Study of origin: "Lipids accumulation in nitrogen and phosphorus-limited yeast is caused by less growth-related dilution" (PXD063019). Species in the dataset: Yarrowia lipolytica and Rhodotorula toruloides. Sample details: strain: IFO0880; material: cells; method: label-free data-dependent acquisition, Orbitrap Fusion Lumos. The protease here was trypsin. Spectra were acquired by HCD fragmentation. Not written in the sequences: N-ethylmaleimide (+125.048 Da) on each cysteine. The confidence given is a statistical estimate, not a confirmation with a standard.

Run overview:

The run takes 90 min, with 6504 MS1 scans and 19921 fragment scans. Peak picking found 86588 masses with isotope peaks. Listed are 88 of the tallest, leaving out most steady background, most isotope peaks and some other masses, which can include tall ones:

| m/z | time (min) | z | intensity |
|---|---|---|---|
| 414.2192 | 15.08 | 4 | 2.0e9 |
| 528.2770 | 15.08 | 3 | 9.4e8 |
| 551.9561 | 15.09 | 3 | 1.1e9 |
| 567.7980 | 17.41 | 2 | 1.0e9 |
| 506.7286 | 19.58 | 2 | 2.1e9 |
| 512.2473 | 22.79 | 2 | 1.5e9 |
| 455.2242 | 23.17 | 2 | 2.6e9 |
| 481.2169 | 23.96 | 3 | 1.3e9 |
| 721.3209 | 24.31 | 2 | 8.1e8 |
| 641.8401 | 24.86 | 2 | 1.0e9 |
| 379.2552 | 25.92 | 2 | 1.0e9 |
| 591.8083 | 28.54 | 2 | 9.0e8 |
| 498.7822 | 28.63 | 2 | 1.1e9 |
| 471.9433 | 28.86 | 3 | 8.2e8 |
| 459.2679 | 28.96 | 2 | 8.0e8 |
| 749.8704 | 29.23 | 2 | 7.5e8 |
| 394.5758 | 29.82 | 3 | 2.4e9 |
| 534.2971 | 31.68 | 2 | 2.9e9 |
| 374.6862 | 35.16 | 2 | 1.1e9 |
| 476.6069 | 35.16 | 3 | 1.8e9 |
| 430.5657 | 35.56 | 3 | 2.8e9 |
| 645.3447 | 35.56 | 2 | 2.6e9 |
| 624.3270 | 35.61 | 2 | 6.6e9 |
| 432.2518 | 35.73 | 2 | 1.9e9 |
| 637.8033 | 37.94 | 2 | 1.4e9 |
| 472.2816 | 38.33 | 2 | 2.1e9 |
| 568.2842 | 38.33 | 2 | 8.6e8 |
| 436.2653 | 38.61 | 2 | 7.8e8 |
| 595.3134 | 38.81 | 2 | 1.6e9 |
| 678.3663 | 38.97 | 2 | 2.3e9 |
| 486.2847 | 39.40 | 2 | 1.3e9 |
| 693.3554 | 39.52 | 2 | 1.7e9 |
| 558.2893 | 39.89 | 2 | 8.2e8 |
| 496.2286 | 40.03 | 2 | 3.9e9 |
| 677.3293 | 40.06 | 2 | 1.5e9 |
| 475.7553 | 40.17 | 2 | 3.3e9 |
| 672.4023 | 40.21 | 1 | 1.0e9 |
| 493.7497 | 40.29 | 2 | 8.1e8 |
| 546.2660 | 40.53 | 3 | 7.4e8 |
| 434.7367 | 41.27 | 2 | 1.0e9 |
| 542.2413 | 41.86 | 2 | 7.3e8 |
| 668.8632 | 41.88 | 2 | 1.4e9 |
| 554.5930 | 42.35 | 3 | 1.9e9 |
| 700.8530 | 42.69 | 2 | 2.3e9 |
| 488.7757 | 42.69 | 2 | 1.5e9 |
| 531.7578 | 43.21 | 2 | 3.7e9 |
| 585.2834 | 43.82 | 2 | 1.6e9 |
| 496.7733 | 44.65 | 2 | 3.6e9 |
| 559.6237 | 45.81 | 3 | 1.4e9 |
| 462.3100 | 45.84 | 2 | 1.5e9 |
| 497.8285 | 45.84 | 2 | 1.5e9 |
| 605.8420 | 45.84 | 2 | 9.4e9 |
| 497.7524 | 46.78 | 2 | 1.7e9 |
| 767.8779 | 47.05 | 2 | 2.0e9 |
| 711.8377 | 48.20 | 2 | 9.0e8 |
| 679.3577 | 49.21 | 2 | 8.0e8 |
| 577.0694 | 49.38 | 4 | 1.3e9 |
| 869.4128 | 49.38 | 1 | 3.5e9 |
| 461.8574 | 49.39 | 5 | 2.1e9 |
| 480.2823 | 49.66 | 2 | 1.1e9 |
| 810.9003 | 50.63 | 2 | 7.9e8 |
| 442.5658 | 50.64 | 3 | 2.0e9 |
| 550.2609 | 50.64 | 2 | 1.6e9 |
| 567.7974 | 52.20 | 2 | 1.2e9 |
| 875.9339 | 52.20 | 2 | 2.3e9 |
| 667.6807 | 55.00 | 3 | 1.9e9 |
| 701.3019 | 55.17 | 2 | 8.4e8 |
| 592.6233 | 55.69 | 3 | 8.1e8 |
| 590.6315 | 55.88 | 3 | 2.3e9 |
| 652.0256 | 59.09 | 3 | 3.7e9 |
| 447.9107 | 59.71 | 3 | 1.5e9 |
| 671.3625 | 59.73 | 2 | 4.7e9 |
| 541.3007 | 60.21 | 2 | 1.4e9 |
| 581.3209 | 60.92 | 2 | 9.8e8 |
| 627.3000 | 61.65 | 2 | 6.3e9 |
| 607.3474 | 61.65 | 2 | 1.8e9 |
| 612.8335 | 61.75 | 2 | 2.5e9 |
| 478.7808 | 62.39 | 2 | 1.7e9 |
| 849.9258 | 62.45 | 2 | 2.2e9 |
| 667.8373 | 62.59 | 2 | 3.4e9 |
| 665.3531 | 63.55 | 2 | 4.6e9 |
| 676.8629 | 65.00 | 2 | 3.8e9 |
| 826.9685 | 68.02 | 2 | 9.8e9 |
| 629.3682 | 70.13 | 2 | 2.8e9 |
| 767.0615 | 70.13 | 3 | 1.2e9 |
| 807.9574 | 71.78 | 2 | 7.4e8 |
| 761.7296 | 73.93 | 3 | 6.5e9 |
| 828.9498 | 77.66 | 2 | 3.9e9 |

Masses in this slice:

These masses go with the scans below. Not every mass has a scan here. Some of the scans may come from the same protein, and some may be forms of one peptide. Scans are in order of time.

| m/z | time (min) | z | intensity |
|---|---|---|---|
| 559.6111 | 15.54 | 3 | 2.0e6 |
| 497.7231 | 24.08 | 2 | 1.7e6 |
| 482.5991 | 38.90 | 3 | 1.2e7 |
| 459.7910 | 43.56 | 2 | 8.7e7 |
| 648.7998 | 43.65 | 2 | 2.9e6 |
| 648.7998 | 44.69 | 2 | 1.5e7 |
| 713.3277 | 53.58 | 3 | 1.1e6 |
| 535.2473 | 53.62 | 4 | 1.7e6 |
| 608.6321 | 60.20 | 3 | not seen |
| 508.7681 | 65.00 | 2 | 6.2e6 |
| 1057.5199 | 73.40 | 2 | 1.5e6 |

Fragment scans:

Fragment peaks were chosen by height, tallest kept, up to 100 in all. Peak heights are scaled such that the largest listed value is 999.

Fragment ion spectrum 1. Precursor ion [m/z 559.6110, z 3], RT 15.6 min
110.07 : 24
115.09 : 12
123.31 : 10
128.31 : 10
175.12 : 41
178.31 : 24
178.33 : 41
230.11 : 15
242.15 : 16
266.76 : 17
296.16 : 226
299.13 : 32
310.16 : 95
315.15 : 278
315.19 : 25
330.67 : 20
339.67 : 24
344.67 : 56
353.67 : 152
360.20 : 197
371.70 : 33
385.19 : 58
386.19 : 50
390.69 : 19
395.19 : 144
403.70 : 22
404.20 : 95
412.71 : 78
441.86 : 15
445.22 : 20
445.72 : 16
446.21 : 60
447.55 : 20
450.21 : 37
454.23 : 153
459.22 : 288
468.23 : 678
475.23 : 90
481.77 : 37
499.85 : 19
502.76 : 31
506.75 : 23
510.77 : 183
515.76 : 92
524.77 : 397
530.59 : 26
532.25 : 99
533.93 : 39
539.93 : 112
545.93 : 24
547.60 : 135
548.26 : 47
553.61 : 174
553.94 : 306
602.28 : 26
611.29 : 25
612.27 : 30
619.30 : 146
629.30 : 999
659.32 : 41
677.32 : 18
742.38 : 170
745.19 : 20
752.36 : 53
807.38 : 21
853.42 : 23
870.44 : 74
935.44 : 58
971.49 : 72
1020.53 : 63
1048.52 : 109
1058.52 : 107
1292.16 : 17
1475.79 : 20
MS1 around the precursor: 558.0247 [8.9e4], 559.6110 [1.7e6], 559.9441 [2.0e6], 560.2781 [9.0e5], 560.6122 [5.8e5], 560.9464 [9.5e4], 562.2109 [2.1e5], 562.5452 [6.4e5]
Marked peaks: {"175.12": "y1", "360.20": "y3", "475.23": "y4", "532.25": "y5", "629.30": "y6", "315.15": "y6++", "742.38": "y7", "371.70": "y7++", "870.44": "y8", "971.49": "y9", "1058.52": "y10", "385.19": "b3", "619.30": "b5", "310.16": "b5++", "353.67": "b6++", "807.38": "b7", "404.20": "b7++", "935.44": "b8", "468.23": "b8++", "1048.52": "b9", "524.77": "b9++", "659.32": "b12++", "612.27": "y6-NH3", "853.42": "y8-NH3", "602.28": "b5-NH3", "344.67": "b6-H2O++", "395.19": "b7-H2O++", "459.22": "b8-H2O++", "515.76": "b9-H2O++", "1020.53": "a9", "553.61": "prec-H2O+++", "553.94": "prec-NH3+++", "230.11": "internal TQ", "242.15": "internal QL", "110.07": "imm. H"}
ID: NRNPHSTQLPGN[Deamidated]GQR
Posterior probability: 99%

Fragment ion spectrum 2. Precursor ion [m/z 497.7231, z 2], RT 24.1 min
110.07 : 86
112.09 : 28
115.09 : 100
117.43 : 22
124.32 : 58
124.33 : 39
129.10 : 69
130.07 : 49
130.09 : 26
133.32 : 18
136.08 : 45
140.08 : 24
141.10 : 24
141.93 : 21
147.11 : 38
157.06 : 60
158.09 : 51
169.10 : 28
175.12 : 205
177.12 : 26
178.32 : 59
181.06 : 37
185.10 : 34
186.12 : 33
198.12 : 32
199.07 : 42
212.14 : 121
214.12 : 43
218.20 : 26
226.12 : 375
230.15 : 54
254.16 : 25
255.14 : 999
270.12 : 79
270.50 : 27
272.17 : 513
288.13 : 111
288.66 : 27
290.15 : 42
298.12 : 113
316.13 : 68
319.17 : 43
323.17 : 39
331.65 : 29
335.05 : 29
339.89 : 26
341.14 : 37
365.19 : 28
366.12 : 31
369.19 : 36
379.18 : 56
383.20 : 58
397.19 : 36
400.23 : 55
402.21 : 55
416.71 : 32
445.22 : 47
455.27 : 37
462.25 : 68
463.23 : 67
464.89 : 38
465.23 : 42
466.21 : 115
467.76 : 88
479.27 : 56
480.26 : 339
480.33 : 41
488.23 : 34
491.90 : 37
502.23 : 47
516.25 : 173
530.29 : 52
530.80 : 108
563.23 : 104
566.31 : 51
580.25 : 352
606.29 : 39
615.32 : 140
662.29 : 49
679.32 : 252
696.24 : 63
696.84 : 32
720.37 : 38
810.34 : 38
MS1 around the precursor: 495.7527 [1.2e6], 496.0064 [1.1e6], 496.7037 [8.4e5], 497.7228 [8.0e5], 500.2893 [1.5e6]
Marked peaks: {"175.12": "y1", "379.18": "y3", "466.21": "y4", "580.25": "y5", "679.32": "y6", "316.13": "b2", "158.09": "y1-NH3", "402.21": "y4-CH4SO", "516.25": "y5-CH4SO", "563.23": "y5-NH3", "615.32": "y6-CH4SO", "662.29": "y6-NH3", "331.65": "y6-NH3++", "298.12": "b2-H2O", "397.19": "b3-H2O", "288.13": "a2", "112.09": "imm. R-NH3"}
ID: EWVNSGM[Oxidation]R
Posterior probability: 90%

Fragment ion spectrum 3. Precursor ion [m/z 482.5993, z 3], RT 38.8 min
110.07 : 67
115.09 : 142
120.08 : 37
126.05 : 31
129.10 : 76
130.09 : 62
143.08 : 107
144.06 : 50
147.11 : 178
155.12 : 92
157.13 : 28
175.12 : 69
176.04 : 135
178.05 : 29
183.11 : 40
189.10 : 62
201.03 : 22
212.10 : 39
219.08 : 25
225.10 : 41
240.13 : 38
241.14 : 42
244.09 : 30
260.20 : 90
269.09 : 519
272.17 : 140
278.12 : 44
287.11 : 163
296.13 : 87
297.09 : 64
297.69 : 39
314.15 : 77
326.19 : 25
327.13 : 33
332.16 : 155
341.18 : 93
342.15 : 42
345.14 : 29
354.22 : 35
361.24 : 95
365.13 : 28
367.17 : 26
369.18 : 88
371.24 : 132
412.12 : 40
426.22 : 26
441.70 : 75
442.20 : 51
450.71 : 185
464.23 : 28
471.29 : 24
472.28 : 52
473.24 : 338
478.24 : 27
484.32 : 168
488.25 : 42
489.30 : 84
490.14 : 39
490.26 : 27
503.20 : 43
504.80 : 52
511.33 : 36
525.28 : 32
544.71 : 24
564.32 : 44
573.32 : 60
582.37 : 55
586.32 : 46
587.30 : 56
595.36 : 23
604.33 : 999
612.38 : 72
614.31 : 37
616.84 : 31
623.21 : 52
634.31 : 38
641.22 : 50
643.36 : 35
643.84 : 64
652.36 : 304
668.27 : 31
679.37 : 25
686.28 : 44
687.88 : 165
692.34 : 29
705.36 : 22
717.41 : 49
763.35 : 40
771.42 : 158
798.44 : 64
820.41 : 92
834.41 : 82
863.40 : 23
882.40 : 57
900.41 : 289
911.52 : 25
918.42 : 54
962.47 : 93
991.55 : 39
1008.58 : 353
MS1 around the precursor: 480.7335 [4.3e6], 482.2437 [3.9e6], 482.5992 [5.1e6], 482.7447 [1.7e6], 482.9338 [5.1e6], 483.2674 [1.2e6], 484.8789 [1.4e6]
Marked peaks: {"175.12": "y1", "272.17": "y2", "371.24": "y3", "484.32": "y4", "612.38": "y5", "798.44": "y7", "911.52": "y8", "1008.58": "y9", "504.80": "y9++", "573.32": "y10++", "616.84": "y11++", "652.36": "y12++", "687.88": "y13++", "143.08": "b2", "705.36": "b8", "834.41": "b9", "962.47": "b10", "595.36": "y5-NH3", "991.55": "y9-NH3", "564.32": "y10-H2O++", "643.36": "y12-H2O++", "643.84": "y12-NH3++", "679.37": "y13-NH3++", "115.09": "a2", "278.12": "internal ASH-H2O", "296.13": "internal ASH", "367.17": "internal AASH", "110.07": "imm. H"}
ID: AAASHPLGEQIVPR
Posterior probability: 99%

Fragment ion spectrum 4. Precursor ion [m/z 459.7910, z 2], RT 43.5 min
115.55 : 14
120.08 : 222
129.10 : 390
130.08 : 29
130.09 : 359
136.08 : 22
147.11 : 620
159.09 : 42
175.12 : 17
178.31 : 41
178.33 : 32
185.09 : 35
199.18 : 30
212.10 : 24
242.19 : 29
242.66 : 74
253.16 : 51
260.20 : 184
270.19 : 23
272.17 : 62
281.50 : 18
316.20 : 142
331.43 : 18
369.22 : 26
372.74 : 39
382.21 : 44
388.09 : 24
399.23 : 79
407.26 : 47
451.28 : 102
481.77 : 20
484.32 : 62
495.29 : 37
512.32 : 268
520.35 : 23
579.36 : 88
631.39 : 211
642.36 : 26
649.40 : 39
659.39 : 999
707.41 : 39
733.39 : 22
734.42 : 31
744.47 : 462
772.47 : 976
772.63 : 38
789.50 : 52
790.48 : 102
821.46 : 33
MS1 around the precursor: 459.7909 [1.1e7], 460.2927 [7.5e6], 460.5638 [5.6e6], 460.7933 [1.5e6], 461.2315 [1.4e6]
Marked peaks: {"147.11": "y1", "260.20": "y2", "407.26": "y3", "520.35": "y4", "649.40": "y5", "270.19": "b2", "399.23": "b3", "512.32": "b4", "659.39": "b5", "772.47": "b6", "129.10": "y1-H2O", "130.09": "y1-NH3", "242.19": "y2-H2O", "253.16": "b2-NH3", "382.21": "b3-NH3", "495.29": "b4-NH3", "642.36": "b5-NH3", "484.32": "a4", "631.39": "a5", "744.47": "a6", "451.28": "prec-NH3++", "120.08": "imm. F"}
ID: LREIFLK
Posterior probability: 95%

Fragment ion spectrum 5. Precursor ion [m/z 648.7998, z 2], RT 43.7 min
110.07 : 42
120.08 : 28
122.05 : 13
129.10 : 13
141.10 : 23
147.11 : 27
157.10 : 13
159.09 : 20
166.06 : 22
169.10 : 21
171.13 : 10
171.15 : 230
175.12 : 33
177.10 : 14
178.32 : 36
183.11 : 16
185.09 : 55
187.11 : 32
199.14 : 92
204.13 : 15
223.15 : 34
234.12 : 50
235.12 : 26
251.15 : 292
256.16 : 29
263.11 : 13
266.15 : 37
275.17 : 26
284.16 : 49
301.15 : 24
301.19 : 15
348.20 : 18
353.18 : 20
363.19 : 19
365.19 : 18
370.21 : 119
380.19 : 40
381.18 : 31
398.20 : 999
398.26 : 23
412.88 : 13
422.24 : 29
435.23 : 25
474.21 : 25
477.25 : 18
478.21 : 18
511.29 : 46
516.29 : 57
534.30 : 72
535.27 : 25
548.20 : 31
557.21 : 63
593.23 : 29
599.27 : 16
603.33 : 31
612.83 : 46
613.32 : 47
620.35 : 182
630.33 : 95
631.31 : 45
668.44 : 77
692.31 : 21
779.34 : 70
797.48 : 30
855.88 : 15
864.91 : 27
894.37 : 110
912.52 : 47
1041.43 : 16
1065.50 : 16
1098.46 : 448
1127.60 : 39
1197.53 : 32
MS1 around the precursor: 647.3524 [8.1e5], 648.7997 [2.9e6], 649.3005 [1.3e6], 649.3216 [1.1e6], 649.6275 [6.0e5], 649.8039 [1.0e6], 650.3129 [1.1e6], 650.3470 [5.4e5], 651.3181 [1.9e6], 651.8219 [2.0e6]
Marked peaks: {"147.11": "y1", "363.19": "y3", "478.21": "y4", "593.23": "y5", "692.31": "y6", "779.34": "y7", "894.37": "y8", "1041.43": "y9", "1098.46": "y10", "1197.53": "y11", "599.27": "y11++", "199.14": "b2", "256.16": "b3", "129.10": "y1-H2O", "171.15": "a2", "120.08": "imm. F"}
ID: VVGFDSVDDESK
Posterior probability: 99%

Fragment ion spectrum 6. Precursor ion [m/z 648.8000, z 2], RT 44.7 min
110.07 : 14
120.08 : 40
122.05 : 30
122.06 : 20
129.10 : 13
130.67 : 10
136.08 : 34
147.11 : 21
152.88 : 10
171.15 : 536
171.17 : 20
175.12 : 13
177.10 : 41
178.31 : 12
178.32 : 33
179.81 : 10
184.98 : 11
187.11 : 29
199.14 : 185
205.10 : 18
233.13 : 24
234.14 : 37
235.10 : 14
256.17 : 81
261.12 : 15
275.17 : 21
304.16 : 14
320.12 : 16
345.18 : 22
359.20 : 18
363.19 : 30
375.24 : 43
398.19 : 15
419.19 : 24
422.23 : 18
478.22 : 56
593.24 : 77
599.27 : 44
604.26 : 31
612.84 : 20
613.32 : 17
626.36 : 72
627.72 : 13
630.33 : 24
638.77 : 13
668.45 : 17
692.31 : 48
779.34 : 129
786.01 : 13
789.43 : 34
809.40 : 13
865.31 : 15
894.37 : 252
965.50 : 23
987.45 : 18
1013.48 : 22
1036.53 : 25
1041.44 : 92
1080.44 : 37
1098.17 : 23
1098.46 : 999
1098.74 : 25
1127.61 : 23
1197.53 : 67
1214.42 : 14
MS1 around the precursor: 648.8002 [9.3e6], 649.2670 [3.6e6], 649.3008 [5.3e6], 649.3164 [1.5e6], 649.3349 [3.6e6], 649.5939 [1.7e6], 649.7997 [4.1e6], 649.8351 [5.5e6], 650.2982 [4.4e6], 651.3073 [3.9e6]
Same precursor as scan 5. Recurring here: that scan's y5, y6, y7, y8, y9, y10, y11 and y11++.
Marked peaks: {"147.11": "y1", "234.14": "y2", "363.19": "y3", "478.22": "y4", "593.24": "y5", "692.31": "y6", "779.34": "y7", "894.37": "y8", "1041.44": "y9", "1098.46": "y10", "1197.53": "y11", "599.27": "y11++", "199.14": "b2", "256.17": "b3", "129.10": "y1-H2O", "345.18": "y3-H2O", "1080.44": "y10-H2O", "171.15": "a2", "177.10": "internal GF-CO", "187.11": "internal SV", "205.10": "internal GF", "304.16": "internal VGF", "320.12": "internal GFD", "419.19": "internal VGFD", "120.08": "imm. F"}
ID: VVGFDSVDDESK
Posterior probability: 99%

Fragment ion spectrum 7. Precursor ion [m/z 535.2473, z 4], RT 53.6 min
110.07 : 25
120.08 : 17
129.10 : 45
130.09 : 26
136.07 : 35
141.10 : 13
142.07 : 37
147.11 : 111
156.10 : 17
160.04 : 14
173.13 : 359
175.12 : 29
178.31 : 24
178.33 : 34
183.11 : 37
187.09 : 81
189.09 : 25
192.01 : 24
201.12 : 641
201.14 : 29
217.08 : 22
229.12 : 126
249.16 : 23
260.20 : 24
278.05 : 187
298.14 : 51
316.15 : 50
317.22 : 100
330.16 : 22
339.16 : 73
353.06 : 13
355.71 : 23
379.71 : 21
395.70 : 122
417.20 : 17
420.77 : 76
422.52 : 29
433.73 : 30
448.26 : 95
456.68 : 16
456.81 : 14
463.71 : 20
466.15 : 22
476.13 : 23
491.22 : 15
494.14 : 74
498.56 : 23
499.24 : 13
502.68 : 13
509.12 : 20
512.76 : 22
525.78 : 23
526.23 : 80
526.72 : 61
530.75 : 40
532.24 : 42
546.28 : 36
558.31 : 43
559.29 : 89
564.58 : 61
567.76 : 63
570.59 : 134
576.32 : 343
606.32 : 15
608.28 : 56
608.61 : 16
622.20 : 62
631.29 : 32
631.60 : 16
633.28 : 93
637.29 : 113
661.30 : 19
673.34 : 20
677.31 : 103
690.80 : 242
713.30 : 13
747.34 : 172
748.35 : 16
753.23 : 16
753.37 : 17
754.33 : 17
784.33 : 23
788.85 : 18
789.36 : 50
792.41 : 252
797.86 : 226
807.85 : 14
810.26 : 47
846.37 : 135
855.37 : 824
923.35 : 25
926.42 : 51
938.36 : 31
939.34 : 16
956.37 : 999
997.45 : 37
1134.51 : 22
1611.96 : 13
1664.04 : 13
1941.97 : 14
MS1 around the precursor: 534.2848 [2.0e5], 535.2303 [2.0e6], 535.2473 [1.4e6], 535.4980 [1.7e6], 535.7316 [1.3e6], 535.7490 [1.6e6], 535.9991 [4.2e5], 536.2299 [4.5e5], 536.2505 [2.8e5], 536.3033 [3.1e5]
Marked peaks: {"175.12": "y1", "546.28": "y4", "661.30": "y5", "789.36": "y6", "926.42": "y7", "463.71": "y7++", "997.45": "y8", "499.24": "y8++", "1134.51": "y9", "567.76": "y9++", "633.28": "y10++", "422.52": "y10+++", "690.80": "y11++", "747.34": "y12++", "498.56": "y12+++", "797.86": "y13++", "532.24": "y13+++", "855.37": "y14++", "570.59": "y14+++", "608.28": "y15+++", "637.29": "y16+++", "229.12": "b2", "316.15": "b3", "788.85": "y13-H2O++", "846.37": "y14-H2O++", "298.14": "b3-H2O", "201.12": "a2", "530.75": "prec-H2O++++", "189.09": "internal DT-CO", "217.08": "internal DT", "330.16": "internal IDT", "417.20": "internal SIDT", "110.07": "imm. H", "120.08": "imm. F"}
ID: DLSIDTLDMHAHQDSFHR
Posterior probability: 99%

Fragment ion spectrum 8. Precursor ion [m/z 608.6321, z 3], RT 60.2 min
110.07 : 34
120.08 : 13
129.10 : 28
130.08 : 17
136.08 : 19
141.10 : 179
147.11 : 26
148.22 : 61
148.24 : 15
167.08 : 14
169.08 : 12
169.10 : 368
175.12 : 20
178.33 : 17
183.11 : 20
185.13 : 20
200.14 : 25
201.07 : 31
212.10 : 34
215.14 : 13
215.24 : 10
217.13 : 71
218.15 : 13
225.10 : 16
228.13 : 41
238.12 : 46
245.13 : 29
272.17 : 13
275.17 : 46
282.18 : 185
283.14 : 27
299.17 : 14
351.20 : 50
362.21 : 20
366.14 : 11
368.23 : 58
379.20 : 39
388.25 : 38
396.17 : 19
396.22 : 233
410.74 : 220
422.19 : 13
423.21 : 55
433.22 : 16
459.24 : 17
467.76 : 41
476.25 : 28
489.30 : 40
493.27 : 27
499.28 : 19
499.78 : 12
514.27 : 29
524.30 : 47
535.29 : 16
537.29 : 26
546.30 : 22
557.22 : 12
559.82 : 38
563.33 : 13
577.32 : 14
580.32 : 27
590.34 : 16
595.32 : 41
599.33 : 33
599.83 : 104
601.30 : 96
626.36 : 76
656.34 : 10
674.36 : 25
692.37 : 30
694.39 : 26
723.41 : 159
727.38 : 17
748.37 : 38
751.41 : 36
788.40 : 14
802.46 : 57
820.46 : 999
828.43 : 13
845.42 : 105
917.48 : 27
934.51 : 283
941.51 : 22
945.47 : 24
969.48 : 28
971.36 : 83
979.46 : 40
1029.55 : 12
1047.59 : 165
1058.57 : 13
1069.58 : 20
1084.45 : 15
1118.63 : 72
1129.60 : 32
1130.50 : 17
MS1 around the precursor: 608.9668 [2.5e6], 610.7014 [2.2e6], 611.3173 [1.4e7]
Marked peaks: {"175.12": "y1", "272.17": "y2", "514.27": "y5", "601.30": "y6", "748.37": "y7", "845.42": "y8", "423.21": "y8++", "1130.50": "y10", "225.10": "b2", "595.32": "b6", "694.39": "b7", "751.41": "b8", "979.46": "b9", "723.41": "a8", "110.07": "imm. H", "120.08": "imm. F"}
ID: SHTVGIVGCPFSGGQPR
Posterior probability: 90%

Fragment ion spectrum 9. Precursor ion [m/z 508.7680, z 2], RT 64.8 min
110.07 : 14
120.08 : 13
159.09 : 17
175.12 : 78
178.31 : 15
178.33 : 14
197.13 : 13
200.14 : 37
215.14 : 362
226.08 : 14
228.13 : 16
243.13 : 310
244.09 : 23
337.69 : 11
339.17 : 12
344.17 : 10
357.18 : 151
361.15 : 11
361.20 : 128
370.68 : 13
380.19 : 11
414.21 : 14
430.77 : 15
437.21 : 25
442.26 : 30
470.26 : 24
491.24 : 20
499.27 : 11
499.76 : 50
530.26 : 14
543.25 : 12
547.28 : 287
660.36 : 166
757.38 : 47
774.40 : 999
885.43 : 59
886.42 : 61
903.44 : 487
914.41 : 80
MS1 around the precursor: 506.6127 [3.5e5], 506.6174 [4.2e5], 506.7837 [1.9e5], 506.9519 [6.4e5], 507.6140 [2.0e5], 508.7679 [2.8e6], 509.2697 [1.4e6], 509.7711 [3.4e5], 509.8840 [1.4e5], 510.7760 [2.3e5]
Marked peaks: {"175.12": "y1", "361.20": "y2", "547.28": "y3", "660.36": "y4", "774.40": "y5", "903.44": "y6", "243.13": "b2", "357.18": "b3", "470.26": "b4", "344.17": "y2-NH3", "757.38": "y5-NH3", "885.43": "y6-H2O", "886.42": "y6-NH3", "339.17": "b3-H2O", "215.14": "a2", "442.26": "a4", "499.76": "prec-H2O++", "200.14": "internal NL-CO", "226.08": "internal EN-H2O", "228.13": "internal NL", "244.09": "internal EN", "414.21": "internal NLW", "543.25": "internal ENLW", "159.09": "imm. W"}
ID: IENLWWR
Posterior probability: 99%

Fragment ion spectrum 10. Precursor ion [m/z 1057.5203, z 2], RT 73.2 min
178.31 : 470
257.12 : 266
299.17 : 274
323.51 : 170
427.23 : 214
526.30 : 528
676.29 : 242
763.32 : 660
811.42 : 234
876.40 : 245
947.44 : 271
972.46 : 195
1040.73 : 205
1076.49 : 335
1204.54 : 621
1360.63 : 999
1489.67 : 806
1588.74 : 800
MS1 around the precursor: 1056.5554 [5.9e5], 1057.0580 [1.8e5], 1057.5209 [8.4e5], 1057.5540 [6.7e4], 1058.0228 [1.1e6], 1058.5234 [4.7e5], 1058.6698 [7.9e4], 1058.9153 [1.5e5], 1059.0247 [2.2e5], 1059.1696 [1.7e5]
Marked peaks: {"676.29": "y6", "763.32": "y7", "876.40": "y8", "947.44": "y9", "1076.49": "y10", "1204.54": "y11", "1360.63": "y13", "1489.67": "y14", "1588.74": "y15", "972.46": "y18++", "299.17": "b3", "427.23": "b4", "526.30": "b5", "811.42": "b8", "257.12": "internal QQ"}
ID: AVQQVVEGVQEAISGEGEER
Posterior probability: 99%

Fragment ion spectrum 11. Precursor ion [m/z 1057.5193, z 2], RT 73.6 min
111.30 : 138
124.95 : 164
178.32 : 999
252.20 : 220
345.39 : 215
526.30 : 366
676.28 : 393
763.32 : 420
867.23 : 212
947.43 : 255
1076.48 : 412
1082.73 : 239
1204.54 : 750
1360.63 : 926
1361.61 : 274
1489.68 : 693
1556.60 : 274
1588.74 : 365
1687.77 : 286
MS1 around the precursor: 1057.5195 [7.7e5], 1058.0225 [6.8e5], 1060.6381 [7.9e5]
The same precursor as scan 10 and at about the same time. The peaks in common include scan 10's y6, y7, y9, y10, y11, y13, y14 and y15.
Marked peaks: {"676.28": "y6", "763.32": "y7", "947.43": "y9", "1076.48": "y10", "1204.54": "y11", "1360.63": "y13", "1489.68": "y14", "1588.74": "y15", "526.30": "b5"}
ID: AVQQVVEGVQEAISGEGEER
Posterior probability: 90%

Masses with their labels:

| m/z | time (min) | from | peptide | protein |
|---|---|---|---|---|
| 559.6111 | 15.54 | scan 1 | NRNPHSTQLPGN[Deamidated]GQR | Protein OS-9 homolog (A0A0K3C794) |
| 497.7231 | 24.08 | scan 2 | EWVNSGM[Oxidation]R | Ribosome biogenesis protein NOP53 (A0A0K3CAE7) |
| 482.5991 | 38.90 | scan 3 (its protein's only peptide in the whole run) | AAASHPLGEQIVPR | Uncharacterized protein conserved in bacteria (DUF2237)-domain containing protein (A0A2T0ADU2) (rests on one peptide) |
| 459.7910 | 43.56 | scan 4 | LREIFLK | AMP deaminase (A0A0K3CQE8) |
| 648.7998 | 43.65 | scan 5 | VVGFDSVDDESK | AMP deaminase (A0A0K3CQE8) |
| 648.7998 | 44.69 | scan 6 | VVGFDSVDDESK | AMP deaminase (A0A0K3CQE8) |
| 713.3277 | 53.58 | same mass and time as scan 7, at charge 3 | DLSIDTLDMHAHQDSFHR | AMP deaminase (A0A0K3CQE8) |
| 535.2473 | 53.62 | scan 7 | DLSIDTLDMHAHQDSFHR | AMP deaminase (A0A0K3CQE8) |
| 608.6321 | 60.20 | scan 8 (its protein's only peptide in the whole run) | SHTVGIVGCPFSGGQPR | Arginase (A0A061ARP5) (rests on one peptide) |
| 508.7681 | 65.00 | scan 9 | IENLWWR | Protein OS-9 homolog (A0A0K3C794) |
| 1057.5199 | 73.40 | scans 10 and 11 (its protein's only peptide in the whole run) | AVQQVVEGVQEAISGEGEER | Uncharacterized protein (A0A0K3CT86) (rests on one peptide) |

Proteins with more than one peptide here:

- Scans 1 and 9: 2 peptides of Protein OS-9 homolog (FGENESH: predicted gene_1.559, A0A0K3C794). These scans cover residues 652-658 and 1103-1117 of its 1448 residues.
- Scans 4, 5, 6 and 7: 3 peptides of AMP deaminase (FGENESH: predicted gene_16.110, A0A0K3CQE8). These scans cover residues 476-493, 509-515 and 628-639 of its 934 residues.